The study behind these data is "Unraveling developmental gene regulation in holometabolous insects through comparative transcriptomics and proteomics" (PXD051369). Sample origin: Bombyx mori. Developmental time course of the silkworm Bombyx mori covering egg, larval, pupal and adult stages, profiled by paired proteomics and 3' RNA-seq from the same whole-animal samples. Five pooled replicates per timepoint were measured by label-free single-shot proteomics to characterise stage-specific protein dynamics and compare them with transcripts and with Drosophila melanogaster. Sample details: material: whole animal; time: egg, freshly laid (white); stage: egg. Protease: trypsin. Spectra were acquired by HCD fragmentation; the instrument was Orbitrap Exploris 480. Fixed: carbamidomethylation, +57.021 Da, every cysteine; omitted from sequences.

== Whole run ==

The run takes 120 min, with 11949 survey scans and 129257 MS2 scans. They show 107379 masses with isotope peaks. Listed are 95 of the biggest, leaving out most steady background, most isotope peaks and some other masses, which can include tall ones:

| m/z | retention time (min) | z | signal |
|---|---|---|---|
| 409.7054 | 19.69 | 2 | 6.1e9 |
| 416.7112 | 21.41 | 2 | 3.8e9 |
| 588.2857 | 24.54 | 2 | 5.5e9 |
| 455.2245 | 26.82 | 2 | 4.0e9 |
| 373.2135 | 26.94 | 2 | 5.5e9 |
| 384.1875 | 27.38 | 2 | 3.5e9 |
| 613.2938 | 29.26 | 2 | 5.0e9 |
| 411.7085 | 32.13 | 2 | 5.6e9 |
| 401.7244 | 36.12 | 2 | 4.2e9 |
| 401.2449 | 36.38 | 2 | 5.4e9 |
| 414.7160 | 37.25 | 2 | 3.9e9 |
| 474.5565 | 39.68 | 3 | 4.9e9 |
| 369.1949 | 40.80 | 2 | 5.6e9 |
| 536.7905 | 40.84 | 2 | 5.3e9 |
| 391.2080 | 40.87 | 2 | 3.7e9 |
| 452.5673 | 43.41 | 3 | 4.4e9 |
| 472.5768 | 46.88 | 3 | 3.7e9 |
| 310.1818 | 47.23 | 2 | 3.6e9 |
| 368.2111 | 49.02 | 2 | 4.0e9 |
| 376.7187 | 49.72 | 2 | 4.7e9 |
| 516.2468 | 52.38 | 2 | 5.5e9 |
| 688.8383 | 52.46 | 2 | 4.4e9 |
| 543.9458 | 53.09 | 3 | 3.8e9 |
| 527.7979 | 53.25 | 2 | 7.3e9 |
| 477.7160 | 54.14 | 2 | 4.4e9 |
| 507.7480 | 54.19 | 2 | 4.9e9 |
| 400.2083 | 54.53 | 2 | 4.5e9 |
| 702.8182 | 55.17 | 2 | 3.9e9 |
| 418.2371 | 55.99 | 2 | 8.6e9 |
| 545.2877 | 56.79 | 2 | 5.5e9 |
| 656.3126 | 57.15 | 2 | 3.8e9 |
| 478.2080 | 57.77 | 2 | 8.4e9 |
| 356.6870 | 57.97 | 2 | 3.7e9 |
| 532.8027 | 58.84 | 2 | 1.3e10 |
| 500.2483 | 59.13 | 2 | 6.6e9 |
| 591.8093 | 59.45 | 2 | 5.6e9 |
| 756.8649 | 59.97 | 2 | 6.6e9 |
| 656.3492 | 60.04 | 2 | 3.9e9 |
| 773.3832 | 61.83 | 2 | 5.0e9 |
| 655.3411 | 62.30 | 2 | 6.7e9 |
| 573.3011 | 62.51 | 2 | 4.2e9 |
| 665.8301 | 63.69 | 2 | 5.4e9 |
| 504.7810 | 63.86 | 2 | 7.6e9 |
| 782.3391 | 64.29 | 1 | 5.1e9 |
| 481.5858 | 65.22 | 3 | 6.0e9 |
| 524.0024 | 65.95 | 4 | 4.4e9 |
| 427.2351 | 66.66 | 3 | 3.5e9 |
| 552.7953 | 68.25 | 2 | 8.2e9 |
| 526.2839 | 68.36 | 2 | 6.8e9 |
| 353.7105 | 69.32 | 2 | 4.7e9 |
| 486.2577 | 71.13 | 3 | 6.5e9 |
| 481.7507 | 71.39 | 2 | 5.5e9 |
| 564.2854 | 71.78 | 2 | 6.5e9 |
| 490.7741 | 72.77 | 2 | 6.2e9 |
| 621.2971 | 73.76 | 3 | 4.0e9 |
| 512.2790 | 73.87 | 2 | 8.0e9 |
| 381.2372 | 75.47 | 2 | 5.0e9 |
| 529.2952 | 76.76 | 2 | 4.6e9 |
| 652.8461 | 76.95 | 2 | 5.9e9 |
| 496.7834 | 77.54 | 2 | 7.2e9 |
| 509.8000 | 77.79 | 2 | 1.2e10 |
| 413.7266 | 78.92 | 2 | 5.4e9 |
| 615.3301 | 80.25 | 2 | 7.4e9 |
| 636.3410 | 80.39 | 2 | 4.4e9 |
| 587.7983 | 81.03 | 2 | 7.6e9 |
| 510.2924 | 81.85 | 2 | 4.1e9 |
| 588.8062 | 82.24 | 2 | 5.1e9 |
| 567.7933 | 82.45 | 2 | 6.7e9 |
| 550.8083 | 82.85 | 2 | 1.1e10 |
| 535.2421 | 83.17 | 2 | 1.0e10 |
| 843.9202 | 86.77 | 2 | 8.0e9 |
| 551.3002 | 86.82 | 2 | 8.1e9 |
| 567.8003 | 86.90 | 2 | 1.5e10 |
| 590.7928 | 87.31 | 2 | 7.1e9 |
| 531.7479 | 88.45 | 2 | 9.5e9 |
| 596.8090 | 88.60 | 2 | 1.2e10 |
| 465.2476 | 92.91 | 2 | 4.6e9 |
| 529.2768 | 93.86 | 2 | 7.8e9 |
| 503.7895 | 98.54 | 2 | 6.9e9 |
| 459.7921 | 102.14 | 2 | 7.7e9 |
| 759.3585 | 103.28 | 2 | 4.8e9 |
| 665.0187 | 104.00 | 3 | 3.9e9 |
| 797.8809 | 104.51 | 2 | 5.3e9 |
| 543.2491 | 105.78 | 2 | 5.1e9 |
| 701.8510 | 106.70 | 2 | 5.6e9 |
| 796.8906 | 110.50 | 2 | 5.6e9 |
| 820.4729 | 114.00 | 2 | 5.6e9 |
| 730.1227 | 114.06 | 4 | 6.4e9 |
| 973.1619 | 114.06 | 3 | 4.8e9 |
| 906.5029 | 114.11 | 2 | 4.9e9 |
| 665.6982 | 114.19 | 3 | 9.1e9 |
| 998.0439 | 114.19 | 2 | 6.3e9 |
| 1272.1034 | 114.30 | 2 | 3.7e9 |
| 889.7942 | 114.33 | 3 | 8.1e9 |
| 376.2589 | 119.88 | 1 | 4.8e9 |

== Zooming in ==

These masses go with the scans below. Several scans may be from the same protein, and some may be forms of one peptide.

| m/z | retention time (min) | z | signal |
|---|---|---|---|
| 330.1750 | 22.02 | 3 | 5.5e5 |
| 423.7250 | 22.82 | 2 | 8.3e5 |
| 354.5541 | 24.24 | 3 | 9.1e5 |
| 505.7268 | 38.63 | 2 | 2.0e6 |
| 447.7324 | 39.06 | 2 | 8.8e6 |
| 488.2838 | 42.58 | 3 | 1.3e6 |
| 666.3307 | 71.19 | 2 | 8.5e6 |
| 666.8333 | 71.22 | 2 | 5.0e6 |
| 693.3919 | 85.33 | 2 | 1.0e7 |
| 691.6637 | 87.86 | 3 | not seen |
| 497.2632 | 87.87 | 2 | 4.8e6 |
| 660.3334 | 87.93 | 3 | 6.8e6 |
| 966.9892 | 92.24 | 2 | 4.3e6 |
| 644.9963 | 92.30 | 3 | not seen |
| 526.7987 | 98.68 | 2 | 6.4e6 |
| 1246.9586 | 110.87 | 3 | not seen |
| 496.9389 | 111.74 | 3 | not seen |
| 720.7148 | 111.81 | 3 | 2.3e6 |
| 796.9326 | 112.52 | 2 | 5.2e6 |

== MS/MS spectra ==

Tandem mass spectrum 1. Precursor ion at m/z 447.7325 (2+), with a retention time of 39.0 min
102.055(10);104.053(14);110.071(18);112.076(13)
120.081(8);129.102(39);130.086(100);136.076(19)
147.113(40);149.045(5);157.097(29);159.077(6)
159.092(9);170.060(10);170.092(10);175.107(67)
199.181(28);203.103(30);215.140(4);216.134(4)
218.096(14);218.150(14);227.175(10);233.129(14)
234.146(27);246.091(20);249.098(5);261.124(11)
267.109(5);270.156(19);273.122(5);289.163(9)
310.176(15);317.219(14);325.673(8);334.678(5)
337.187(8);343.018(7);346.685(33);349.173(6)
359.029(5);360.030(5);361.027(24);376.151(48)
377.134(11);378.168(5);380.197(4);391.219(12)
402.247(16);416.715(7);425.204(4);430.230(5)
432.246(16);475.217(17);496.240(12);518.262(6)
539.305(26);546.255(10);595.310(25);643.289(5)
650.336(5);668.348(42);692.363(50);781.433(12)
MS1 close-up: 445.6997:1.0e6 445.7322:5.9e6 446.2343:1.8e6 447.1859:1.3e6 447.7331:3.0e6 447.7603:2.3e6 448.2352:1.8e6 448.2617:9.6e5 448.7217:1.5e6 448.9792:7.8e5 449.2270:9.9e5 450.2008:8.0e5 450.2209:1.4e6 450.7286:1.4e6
First choice: TTPYDVAK
Reliability: 0.99
Source protein: threonine--tRNA ligase (A0A8R1WPS3)
Fragment annotation: y1 (147.113), y2 (218.150), y3 (317.219), y4 (432.246), y5 (595.310), y6 (692.363), y6(2+) (346.685), b2 (203.103), y1-H2O (129.102), y1-NH3 (130.086), a2 (175.107), internal PYD (376.151), internal YDV (378.168), internal PYDV (475.217), internal PYDVA (546.255), imm Y (136.076)
Probably co-isolated: LLEHLNR, 2+, precursor 447.76. Ions: b2 (227.175), y2 (289.163), y3 (402.247), y4 (539.305), y5 (668.348), y6 (781.433)

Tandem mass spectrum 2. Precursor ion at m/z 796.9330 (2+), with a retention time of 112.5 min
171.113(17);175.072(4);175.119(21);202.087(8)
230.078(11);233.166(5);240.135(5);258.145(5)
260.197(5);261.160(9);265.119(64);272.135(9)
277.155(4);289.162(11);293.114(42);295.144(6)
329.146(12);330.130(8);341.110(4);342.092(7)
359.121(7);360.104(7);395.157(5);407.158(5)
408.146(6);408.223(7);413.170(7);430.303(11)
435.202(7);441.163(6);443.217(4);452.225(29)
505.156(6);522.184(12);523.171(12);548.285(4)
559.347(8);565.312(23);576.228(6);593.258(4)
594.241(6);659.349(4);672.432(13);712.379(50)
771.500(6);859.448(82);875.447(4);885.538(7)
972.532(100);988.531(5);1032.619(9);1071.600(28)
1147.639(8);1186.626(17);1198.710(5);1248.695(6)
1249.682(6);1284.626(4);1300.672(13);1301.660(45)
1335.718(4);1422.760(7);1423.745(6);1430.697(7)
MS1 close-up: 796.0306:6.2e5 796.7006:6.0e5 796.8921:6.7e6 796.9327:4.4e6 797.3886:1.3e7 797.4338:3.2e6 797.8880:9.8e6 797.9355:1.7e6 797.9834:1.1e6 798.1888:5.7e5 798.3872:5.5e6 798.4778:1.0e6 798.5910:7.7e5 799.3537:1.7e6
First choice: GISSTDFNVLEGLIK
Reliability: 0.99
Source protein: threonine--tRNA ligase (A0A8R1WPS3)
Fragment annotation: y2 (260.197), y4 (430.303), y5 (559.347), y6 (672.432), y7 (771.500), y8 (885.538), y9 (1032.619), y10 (1147.639), y11 (1248.695), y12 (1335.718), y13 (1422.760), b2 (171.113), b3 (258.145), y10-H2O(2+) (565.312), b3-H2O (240.135)
Probably co-isolated: YENDVLFFIYNR, 2+, precursor 796.89. Ions: y1 (175.119), y2 (289.162), b2 (293.114), b3 (407.158), y3 (452.225), b4 (522.184), y5 (712.379), y6 (859.448), y7 (972.532), y8 (1071.600), y9 (1186.626), y10 (1300.672)

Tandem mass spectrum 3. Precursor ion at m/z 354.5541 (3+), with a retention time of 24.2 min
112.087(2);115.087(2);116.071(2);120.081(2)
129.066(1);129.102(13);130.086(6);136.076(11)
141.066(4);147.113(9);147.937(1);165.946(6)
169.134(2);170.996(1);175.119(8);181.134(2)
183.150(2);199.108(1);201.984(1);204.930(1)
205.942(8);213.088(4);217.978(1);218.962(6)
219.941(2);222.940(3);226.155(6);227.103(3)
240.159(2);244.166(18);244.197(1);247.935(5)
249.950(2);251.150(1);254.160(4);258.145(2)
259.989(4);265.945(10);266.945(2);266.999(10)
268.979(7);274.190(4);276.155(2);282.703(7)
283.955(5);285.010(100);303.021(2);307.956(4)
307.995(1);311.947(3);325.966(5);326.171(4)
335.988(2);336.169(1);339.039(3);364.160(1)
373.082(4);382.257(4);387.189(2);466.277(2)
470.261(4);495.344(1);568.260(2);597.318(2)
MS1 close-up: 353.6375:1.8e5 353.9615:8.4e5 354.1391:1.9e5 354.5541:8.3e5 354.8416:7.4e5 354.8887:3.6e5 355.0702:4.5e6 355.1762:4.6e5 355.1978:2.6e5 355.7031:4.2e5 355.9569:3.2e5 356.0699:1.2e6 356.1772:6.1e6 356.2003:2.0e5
First choice: RPKPLPEPK
Reliability: 0.90
Source protein: NADH dehydrogenase [ubiquinone] 1 alpha subcomplex subunit 8 (101742612, A0A8R2AV57)
Fragment annotation: y1 (147.113), y2 (244.166), y4 (470.261), b2 (254.160), b3 (382.257), b4(2+) (240.159), y1-H2O (129.102), y1-NH3 (130.086), y2-H2O (226.155), imm R-NH3 (112.087)

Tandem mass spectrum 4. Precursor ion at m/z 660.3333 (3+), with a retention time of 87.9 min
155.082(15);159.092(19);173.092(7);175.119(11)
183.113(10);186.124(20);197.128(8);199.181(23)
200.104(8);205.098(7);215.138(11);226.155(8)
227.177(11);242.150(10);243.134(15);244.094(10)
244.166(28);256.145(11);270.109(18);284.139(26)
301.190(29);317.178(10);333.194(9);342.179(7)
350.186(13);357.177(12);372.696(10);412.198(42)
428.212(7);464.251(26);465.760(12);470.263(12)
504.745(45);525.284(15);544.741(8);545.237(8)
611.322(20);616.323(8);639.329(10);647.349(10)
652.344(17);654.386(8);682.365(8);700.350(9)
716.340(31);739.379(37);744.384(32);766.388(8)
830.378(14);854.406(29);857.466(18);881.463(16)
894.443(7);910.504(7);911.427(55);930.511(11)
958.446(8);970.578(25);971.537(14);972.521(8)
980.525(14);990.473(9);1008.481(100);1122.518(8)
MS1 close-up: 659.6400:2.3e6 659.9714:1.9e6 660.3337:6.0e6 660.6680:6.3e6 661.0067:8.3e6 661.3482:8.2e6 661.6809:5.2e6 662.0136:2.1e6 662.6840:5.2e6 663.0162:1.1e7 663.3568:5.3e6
First choice: FGKPWQLNPGDGAFYGPK
Reliability: 0.99
Source protein: threonine--tRNA ligase (A0A8R1WPS3)
Fragment annotation: y2 (244.166), y3 (301.190), y4 (464.251), y5 (611.322), y7 (739.379), y8 (854.406), y9 (911.427), y10 (1008.481), y10(2+) (504.745), y11 (1122.518), b2 (205.098), b3 (333.194), b5 (616.323), b6 (744.384), b6(2+) (372.696), b7 (857.466), y2-H2O (226.155), y10-H2O (990.473), internal PG (155.082), internal GK (186.124), internal QL (242.150), internal DGA (244.094), internal PW-CO (256.145), internal PGD (270.109), internal PW (284.139), internal PWQ (412.198), internal PWQL (525.284), internal PGDGAF (545.237), internal PWQLN (639.329), imm W (159.092)
Probably co-isolated: ILQDIAQQLQNPNNM[+15.9949]PK, 3+, precursor 661.01. Ions: b2 (227.177), b4 (470.263), b6 (654.386), y6 (716.340), b8 (910.504), y8 (958.446)

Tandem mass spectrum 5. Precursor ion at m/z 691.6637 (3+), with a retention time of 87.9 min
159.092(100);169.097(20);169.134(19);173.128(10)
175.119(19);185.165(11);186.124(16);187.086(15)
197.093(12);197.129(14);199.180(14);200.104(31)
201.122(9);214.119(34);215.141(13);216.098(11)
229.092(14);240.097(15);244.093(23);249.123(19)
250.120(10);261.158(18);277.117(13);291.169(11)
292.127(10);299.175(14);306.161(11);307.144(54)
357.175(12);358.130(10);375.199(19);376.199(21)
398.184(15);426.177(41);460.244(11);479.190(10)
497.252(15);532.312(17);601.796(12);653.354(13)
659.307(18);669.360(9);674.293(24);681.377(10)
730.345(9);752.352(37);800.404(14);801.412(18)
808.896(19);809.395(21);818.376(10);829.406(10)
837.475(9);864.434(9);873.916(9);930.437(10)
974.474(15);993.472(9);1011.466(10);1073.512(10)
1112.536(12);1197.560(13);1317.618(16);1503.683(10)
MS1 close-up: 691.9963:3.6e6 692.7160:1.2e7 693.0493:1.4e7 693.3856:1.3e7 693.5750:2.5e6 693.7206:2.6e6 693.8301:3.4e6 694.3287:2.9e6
First choice: VNNELWDLDRPLEGDCK
Reliability: 0.99
Source protein: threonine--tRNA ligase (A0A8R1WPS3)
Fragment annotation: y2 (307.144), y4 (479.190), y4(2+) (240.097), y7 (818.376), y8 (974.474), y10(2+) (601.796), y11 (1317.618), y11(2+) (659.307), y12 (1503.683), y12(2+) (752.352), y13(2+) (808.896), y15(2+) (930.437), b2 (214.119), b2-NH3 (197.093), a2 (186.124), internal NEL (357.175), imm W (159.092), y13(2+) 13C (809.395)

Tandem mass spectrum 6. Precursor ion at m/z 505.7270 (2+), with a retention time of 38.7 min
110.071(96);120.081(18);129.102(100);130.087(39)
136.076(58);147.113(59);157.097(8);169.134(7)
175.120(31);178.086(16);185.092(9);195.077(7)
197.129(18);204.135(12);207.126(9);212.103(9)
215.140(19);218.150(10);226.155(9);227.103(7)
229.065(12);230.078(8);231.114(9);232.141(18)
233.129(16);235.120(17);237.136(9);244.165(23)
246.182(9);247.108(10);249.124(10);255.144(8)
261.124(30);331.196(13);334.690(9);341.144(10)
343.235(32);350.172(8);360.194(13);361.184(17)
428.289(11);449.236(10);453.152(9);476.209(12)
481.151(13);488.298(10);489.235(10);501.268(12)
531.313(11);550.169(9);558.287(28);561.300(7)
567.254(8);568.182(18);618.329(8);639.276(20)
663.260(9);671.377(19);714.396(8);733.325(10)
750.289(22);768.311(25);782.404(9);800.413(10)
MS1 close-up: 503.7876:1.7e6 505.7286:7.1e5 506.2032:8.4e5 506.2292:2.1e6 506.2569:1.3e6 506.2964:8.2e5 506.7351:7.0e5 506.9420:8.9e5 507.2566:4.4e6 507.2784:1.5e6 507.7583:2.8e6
First choice: ELEYDGER
Reliability: 0.85
Source protein: Kinase (A0A8R2R0M7)
Fragment annotation: y1 (175.120), y3 (361.184), y4 (476.209), y5 (639.276), y6 (768.311), a2 (215.140), imm Y (136.076)

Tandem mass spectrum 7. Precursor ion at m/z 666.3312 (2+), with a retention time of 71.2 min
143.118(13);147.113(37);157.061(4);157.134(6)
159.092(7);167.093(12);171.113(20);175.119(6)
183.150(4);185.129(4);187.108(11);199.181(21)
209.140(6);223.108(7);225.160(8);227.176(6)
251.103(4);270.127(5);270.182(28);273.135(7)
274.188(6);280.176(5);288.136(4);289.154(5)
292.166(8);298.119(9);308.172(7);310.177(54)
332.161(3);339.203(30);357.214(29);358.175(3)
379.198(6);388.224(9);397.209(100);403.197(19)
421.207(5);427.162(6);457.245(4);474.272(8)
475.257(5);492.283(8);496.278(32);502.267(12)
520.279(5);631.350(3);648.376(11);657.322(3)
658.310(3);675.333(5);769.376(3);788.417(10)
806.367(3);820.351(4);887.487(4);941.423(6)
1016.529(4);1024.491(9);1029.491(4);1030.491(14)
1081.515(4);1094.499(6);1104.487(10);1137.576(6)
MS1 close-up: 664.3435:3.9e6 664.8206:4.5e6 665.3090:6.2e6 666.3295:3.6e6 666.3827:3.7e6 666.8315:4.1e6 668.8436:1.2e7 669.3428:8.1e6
First choice: EWEVIQEEAAK
Reliability: 0.90
Source protein: threonine--tRNA ligase (A0A8R1WPS3)
Fragment annotation: y1 (147.113), y6 (675.333), y7 (788.417), y8 (887.487), y9 (1016.529), b5 (657.322), y6-NH3 (658.310), b2-H2O (298.119), b3-H2O (427.162), a2 (288.136), imm W (159.092)

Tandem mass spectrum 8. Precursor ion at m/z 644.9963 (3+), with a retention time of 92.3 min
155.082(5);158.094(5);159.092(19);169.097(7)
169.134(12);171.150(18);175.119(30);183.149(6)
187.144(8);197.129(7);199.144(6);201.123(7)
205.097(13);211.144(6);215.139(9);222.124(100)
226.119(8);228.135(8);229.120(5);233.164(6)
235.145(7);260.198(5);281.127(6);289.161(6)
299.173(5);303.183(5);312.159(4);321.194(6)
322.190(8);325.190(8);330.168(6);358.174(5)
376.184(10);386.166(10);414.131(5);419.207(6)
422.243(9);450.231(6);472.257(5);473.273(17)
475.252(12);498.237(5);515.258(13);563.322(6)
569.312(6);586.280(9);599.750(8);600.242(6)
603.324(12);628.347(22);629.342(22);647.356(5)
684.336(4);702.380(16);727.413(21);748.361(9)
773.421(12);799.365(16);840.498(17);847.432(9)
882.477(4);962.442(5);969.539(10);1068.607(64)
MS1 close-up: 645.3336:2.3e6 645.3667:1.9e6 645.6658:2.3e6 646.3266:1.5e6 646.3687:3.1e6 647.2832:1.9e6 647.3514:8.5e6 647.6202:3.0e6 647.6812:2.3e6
First choice: VVPVGPAFDDYAVQVNDK
Reliability: 0.90
Source protein: threonine--tRNA ligase (A0A8R1WPS3)
Fragment annotation: y3 (376.184), y4 (475.252), y6 (702.380), y7 (773.421), b2 (199.144), b9 (882.477), y3-H2O (358.174), y4-H2O(2+) (229.120), y5-NH3 (586.280), a2 (171.150)

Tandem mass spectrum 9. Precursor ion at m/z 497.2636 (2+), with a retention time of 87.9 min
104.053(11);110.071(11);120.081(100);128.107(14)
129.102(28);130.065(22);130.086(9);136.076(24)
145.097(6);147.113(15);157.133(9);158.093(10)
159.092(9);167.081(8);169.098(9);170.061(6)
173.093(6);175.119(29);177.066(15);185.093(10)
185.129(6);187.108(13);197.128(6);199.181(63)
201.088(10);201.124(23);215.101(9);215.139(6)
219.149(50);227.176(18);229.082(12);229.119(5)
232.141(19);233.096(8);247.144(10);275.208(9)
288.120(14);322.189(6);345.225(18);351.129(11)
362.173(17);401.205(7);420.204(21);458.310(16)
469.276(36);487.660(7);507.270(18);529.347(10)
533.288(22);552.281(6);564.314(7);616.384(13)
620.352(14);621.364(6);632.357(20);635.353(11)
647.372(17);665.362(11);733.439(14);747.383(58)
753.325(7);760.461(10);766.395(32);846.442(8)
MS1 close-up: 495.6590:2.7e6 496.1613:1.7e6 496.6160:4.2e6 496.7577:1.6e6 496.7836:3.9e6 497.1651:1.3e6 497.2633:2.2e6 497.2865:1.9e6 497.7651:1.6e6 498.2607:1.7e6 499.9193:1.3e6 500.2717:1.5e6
First choice: FVDVLGMGR
Reliability: 0.99
Source protein: RRM domain-containing protein (A0A8R1WGM9)
Fragment annotation: y1 (175.119), y2 (232.141), y4 (420.204), y5 (533.288), y6 (632.357), y7 (747.383), b2 (247.144), b3 (362.173), y1-NH3 (158.093), a2 (219.149), imm M (104.053), imm F (120.081)

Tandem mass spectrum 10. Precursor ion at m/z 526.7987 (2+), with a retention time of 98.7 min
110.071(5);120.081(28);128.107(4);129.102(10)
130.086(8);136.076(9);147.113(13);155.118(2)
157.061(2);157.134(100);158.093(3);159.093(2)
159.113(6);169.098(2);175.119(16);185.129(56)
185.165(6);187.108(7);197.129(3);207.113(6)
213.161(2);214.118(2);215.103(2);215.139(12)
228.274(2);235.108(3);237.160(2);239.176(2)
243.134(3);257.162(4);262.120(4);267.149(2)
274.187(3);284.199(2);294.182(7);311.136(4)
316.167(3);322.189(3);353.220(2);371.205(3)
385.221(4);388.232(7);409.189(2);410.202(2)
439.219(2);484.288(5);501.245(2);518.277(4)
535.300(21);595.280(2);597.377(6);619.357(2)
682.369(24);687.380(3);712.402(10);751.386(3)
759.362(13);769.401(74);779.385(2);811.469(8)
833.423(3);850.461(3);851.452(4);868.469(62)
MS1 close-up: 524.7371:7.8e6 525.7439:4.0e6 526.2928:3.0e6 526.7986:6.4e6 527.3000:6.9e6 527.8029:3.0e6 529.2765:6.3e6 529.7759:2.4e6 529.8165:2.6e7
First choice: AIVSFFNVR
Reliability: 0.99
Source protein: RRM domain-containing protein (A0A8R1WGM9)
Fragment annotation: y1 (175.119), y2 (274.187), y3 (388.232), y4 (535.300), y5 (682.369), y6 (769.401), y7 (868.469), b2 (185.129), b3 (284.199), y1-NH3 (158.093), y2-NH3 (257.162), y3-NH3 (371.205), y6-H2O (751.386), y7-H2O (850.461), b4-H2O (353.220), a2 (157.134), internal VS-CO (159.113), internal VS-H2O (169.098), internal IV-CO (185.165), internal VS (187.108), internal SF-CO (207.113), internal IV (213.161), internal NV (214.118), internal SF (235.108), internal FN (262.120), internal FFN (409.189), imm F (120.081)

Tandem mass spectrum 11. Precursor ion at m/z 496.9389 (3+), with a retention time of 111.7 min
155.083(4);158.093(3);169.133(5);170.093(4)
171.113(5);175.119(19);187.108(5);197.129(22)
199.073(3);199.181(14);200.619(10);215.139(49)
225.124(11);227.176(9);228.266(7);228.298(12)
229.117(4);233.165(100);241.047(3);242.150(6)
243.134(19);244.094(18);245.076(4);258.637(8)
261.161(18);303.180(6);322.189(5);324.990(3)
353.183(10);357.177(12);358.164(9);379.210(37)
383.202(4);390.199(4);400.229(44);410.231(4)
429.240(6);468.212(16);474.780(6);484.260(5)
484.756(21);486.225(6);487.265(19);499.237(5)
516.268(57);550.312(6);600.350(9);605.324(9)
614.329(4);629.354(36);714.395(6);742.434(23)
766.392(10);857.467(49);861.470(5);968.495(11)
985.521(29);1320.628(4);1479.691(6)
First choice: FIELQDLLHGFR as its M+1 isotope
Reliability: 0.99
Source protein: Kinase (A0A8R2R0M7)
Fragment annotation: y1 (175.119), y2 (322.189), y3 (379.210), y4 (516.268), y4(2+) (258.637), y5 (629.354), y6 (742.434), y7 (857.467), y7(2+) (429.240), y8 (985.521), y10(2+) (614.329), b2 (261.161), b3 (390.199), y1-NH3 (158.093), y4-NH3 (499.237), y8-NH3 (968.495), y8-H2O(2+) (484.260), y8-NH3(2+) (484.756), y10-H2O(2+) (605.324), a2 (233.165), internal LL-CO (199.181), internal IE-CO (215.139), internal IE-H2O (225.124), internal LL (227.176), internal DL (229.117), internal LQ (242.150), internal IE (243.134), internal QD (244.094), internal LQD (357.177)

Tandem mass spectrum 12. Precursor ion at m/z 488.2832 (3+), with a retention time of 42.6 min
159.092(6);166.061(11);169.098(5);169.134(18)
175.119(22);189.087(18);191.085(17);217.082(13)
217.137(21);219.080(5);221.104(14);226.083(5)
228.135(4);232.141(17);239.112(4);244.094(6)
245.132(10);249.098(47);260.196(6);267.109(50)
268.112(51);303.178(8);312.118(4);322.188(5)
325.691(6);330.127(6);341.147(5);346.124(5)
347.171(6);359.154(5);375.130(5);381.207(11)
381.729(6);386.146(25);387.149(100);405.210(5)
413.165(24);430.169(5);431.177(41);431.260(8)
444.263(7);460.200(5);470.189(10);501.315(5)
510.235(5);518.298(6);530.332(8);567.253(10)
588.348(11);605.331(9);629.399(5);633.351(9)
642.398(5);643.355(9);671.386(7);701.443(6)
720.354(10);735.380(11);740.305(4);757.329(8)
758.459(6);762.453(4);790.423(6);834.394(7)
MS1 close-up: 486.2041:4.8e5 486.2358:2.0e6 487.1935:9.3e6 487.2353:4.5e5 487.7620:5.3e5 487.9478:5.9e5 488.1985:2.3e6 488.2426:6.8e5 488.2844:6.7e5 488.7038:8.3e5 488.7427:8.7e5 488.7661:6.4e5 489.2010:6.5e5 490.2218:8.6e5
First choice: IREPHQLAATVAR as its M+1 isotope
Reliability: 0.45
Source protein: Kinase (A0A8R2R0M7), if the peptide is right
Fragment annotation: y1 (175.119), y6 (588.348), b5 (633.351), b6(2+) (381.207)

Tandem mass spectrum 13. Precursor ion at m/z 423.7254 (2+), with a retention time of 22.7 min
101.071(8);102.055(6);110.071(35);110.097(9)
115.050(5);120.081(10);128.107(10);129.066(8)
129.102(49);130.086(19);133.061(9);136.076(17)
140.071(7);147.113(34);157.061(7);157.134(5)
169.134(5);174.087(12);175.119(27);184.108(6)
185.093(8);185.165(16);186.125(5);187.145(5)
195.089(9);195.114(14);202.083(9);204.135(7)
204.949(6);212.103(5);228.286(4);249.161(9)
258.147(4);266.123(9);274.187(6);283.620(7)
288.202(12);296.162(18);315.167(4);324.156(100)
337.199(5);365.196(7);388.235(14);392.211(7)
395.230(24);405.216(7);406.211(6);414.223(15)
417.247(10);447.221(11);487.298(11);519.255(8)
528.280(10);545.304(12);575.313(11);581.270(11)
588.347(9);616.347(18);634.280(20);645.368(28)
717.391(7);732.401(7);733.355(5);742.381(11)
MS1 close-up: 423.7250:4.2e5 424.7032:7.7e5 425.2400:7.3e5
First choice: NSGTVNVR
Reliability: 0.99
Source protein: threonine--tRNA ligase (A0A8R1WPS3)
Fragment annotation: y1 (175.119), y2 (274.187), y3 (388.235), y4 (487.298), y5 (588.347), y6 (645.368), y7 (732.401), b2 (202.083), a2 (174.087)
Probably co-isolated: HGAVTDIKDQGK, 3+, precursor 423.56. Ions: y1 (147.113), b2 (195.089), y2 (204.135), b3 (266.123), b4 (365.196), y4 (447.221), y5 (575.313), b6 (581.270)

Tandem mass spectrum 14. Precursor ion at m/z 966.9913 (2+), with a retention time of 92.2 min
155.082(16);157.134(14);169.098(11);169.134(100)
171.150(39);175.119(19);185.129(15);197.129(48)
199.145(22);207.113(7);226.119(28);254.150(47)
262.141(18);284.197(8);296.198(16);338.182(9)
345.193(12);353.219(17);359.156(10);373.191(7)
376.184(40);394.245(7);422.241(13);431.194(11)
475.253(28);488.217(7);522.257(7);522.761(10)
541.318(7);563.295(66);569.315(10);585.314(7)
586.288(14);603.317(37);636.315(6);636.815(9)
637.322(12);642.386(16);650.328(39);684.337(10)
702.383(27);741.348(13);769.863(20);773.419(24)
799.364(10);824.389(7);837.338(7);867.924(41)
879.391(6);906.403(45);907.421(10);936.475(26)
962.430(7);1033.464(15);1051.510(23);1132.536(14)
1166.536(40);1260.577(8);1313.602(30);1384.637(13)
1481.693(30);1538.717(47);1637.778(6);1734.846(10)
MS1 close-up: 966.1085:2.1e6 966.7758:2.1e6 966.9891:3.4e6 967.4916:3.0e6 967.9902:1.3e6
The same neutral mass as scan 8, at another charge and at about the same time. Recurring here: scan 8's b2, y3, y4, y6 and y7.
First choice: VVPVGPAFDDYAVQVNDK
Reliability: 0.99
Source protein: threonine--tRNA ligase (A0A8R1WPS3)
Fragment annotation: y2 (262.141), y3 (376.184), y4 (475.253), y5 (603.317), y6 (702.383), y7 (773.419), y8 (936.475), y9 (1051.510), y10 (1166.536), y11 (1313.602), y12 (1384.637), y13 (1481.693), y13(2+) (741.348), y14 (1538.717), y14(2+) (769.863), y15 (1637.778), y16 (1734.846), y16(2+) (867.924), b2 (199.145), b3 (296.198), y3-NH3 (359.156), y5-NH3 (586.288), a2 (171.150), internal GP (155.082), internal PA (169.098), internal VP-CO (169.134), internal VP (197.129), internal GPA (226.119), internal PVG (254.150), internal VPVG (353.219), internal GPAF (373.191), internal PVGPA (422.241), internal PAFD (431.194)

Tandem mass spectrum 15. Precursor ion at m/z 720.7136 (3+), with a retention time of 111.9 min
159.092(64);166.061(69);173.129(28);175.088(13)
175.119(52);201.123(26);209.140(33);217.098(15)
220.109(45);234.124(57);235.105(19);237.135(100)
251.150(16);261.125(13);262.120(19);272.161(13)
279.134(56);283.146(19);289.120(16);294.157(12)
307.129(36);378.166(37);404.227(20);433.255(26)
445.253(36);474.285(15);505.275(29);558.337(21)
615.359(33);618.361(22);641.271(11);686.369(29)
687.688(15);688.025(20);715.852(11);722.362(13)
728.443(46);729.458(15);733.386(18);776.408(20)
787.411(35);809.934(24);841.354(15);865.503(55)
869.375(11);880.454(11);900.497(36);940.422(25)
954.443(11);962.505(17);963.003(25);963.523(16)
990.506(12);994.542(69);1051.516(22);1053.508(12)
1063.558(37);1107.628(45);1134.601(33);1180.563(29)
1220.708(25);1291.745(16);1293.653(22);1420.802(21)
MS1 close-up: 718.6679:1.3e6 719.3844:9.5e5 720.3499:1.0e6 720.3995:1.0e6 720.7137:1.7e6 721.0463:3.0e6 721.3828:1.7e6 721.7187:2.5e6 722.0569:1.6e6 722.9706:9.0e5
First choice: VHGEMSVEALIEHLNNLVR
Reliability: 0.99
Source protein: threonine--tRNA ligase (A0A8R1WPS3)
Fragment annotation: y1 (175.119), y5 (615.359), y6 (728.443), y7 (865.503), y7(2+) (433.255), y8 (994.542), y9 (1107.628), y10 (1220.708), y11 (1291.745), y12 (1420.802), y17(2+) (962.505), y18(3+) (687.688), b2 (237.135), b3 (294.157), b6 (641.271), b9 (940.422), b10 (1053.508), a2 (209.140), y18(3+) 13C (688.025), y17(2+) 13C (963.003)
Probably co-isolated: NFELNIHLEGNFDLTGATR, 3+, precursor 721.03. Ions: b2 (262.120), y4 (404.227), y5 (505.275), y6 (618.361), y7 (733.386), y8 (880.454), y10 (1051.516), y11 (1180.563), y12 (1293.653)

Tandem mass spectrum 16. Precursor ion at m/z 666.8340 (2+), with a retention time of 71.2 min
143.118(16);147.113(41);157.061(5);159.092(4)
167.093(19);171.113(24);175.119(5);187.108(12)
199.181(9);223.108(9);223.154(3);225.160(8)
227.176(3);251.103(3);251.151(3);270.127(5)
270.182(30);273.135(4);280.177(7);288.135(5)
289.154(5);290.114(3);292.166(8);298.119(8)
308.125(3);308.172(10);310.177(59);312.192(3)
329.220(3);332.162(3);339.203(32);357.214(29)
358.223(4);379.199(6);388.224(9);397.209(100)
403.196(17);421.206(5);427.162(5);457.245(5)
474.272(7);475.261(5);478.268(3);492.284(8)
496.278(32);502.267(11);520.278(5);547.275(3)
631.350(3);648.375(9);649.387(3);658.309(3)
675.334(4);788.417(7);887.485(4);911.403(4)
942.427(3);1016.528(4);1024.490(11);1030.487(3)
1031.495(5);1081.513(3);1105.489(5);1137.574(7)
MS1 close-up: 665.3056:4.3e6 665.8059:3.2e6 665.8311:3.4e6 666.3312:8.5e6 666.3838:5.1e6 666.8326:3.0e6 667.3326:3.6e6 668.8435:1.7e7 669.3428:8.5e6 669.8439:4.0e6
First choice: EWEVIQEEAAK as its M+1 isotope
Reliability: 0.85
Source protein: threonine--tRNA ligase (A0A8R1WPS3)
Fragment annotation: y1 (147.113), y5 (547.275), y6 (675.334), y7 (788.417), y8 (887.485), y9 (1016.528), y6-NH3 (658.309), b2-H2O (298.119), b3-H2O (427.162), a2 (288.135), imm W (159.092)

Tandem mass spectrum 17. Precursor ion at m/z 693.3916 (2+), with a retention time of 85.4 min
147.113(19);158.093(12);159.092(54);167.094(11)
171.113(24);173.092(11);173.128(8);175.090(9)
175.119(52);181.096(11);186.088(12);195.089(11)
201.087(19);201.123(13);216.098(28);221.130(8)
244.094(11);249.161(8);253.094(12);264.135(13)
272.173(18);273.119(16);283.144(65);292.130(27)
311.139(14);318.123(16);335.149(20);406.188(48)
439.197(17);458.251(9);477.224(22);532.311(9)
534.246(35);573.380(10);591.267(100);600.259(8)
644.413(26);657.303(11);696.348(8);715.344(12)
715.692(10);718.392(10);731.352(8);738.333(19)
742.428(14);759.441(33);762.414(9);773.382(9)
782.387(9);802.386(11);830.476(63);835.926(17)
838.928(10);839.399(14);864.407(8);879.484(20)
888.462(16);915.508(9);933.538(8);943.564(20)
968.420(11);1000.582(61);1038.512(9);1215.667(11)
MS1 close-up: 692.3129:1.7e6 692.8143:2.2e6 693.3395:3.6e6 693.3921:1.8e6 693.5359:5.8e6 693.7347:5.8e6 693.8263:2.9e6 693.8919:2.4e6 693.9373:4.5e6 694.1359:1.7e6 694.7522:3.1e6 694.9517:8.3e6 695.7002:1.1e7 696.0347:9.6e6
First choice: GISQGLADATIIAR
Reliability: 0.99
Source protein: threonine--tRNA ligase (A0A8R1WPS3)
Fragment annotation: y1 (175.119), y5 (573.380), y6 (644.413), y7 (759.441), y8 (830.476), y9 (943.564), y10 (1000.582), y12 (1215.667), b2 (171.113), y1-NH3 (158.093), internal SQG (273.119)

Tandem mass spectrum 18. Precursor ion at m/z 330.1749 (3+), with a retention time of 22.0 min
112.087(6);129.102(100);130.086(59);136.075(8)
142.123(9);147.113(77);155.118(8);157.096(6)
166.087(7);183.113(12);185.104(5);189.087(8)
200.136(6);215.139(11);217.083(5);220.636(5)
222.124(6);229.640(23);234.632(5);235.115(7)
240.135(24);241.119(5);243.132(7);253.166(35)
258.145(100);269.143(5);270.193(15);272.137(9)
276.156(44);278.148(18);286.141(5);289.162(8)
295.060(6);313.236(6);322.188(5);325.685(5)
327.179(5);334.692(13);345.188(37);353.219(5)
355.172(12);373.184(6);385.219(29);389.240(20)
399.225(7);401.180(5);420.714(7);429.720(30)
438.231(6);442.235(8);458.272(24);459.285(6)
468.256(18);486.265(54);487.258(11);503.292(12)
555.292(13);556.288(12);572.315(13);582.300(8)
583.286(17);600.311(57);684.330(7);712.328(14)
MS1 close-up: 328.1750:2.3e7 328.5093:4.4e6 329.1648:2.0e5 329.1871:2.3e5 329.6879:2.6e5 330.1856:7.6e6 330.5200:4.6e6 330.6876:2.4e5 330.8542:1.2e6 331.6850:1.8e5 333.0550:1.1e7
First choice: not identified

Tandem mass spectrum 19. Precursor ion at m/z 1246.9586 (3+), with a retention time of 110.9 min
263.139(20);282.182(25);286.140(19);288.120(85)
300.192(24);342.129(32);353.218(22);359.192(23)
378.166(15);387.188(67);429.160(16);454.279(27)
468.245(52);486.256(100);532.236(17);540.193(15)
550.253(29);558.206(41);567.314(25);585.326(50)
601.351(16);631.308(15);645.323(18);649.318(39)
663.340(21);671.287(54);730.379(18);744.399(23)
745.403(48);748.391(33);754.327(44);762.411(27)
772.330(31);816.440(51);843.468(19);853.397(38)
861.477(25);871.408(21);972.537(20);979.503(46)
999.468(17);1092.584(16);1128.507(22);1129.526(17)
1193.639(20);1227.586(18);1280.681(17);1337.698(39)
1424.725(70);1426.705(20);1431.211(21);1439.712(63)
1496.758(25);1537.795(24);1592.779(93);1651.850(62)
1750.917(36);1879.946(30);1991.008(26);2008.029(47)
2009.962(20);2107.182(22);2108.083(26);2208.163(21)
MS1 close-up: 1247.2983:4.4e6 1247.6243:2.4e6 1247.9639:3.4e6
First choice: VVTADVYLPEDSELTVQEVNLSGSTLYAGSFHLGK
Reliability: 0.99
Source protein: NADH dehydrogenase [ubiquinone] 1 alpha subcomplex subunit 8 (101742612, A0A8R2AV57)
Fragment annotation: y4 (454.279), y5 (601.351), y7 (745.403), y8 (816.440), y9 (979.503), y10 (1092.584), y11 (1193.639), y12 (1280.681), y13 (1337.698), y14 (1424.725), y15 (1537.795), y16 (1651.850), y17 (1750.917), y18 (1879.946), y19 (2008.029), y21 (2208.163), y27(2+) (1439.712), b3 (300.192), b5 (486.256), b6 (585.326), b7 (748.391), b8 (861.477), y19-NH3 (1991.008), y27-NH3(2+) (1431.211), b3-H2O (282.182), b4-H2O (353.218), b5-H2O (468.245), b6-H2O (567.314), b7-H2O (730.379), b8-H2O (843.468), internal VY (263.139), internal ADV (286.140), internal TAD (288.120), internal PED (342.129), internal GSTL (359.192), internal DVY (378.166), internal VTAD (387.188), internal PEDS (429.160), internal PEDSE (558.206), internal PEDSEL (671.287)

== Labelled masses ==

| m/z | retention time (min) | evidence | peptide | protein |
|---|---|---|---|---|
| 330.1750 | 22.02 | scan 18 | unknown | - |
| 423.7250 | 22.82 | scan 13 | NSGTVNVR | threonine--tRNA ligase (A0A8R1WPS3) |
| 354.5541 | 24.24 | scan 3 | RPKPLPEPK | NADH dehydrogenase [ubiquinone] 1 alpha subcomplex subunit 8 (A0A8R2AV57) |
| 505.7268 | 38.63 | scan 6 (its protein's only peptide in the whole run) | ELEYDGER | Kinase (A0A8R2R0M7) (rests on one peptide) |
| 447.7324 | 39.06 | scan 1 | TTPYDVAK | threonine--tRNA ligase (A0A8R1WPS3) |
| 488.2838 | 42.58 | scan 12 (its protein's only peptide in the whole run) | IREPHQLAATVAR as its M+1 isotope (only a guess) | Kinase (A0A8R2R0M7), if the peptide is right (rests on one peptide) |
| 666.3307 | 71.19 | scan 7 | EWEVIQEEAAK | threonine--tRNA ligase (A0A8R1WPS3) |
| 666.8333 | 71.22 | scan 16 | EWEVIQEEAAK as its M+1 isotope | threonine--tRNA ligase (A0A8R1WPS3) |
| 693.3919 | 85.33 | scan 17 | GISQGLADATIIAR | threonine--tRNA ligase (A0A8R1WPS3) |
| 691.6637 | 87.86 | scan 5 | VNNELWDLDRPLEGDCK | threonine--tRNA ligase (A0A8R1WPS3) |
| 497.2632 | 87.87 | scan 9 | FVDVLGMGR | RRM domain-containing protein (A0A8R1WGM9) |
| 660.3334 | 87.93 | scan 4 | FGKPWQLNPGDGAFYGPK | threonine--tRNA ligase (A0A8R1WPS3) |
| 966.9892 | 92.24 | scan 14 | VVPVGPAFDDYAVQVNDK | threonine--tRNA ligase (A0A8R1WPS3) |
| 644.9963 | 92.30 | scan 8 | VVPVGPAFDDYAVQVNDK | threonine--tRNA ligase (A0A8R1WPS3) |
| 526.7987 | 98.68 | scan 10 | AIVSFFNVR | RRM domain-containing protein (A0A8R1WGM9) |
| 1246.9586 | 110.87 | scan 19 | VVTADVYLPEDSELTVQEVNLSGSTLYAGSFHLGK | NADH dehydrogenase [ubiquinone] 1 alpha subcomplex subunit 8 (A0A8R2AV57) |
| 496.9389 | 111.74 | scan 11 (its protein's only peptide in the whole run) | FIELQDLLHGFR as its M+1 isotope | Kinase (A0A8R2R0M7) (rests on one peptide) |
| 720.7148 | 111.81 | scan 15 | VHGEMSVEALIEHLNNLVR | threonine--tRNA ligase (A0A8R1WPS3) |
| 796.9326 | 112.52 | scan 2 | GISSTDFNVLEGLIK | threonine--tRNA ligase (A0A8R1WPS3) |

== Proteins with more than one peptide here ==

- Scans 1, 2, 4, 5, 7, 8, 13, 14, 15, 16 and 17: 9 peptides of threonine--tRNA ligase (A0A8R1WPS3). These scans cover residues 96-134, 189-203, 306-316, 522-539, 618-635, 677-684 and 690-708 of its 720 residues.
- Scans 3 and 19: 2 peptides of NADH dehydrogenase [ubiquinone] 1 alpha subcomplex subunit 8 (101742612, A0A8R2AV57). These scans cover residues 2-36 and 138-146 of its 176 residues.
- Scans 6 and 11: 2 peptides of Kinase (A0A8R2R0M7). These scans cover residues 215-234 of its 448 residues. Scan 12 may belong here too.
- Scans 9 and 10: 2 peptides of RRM domain-containing protein (A0A8R1WGM9). These scans cover residues 496-513 of its 537 residues.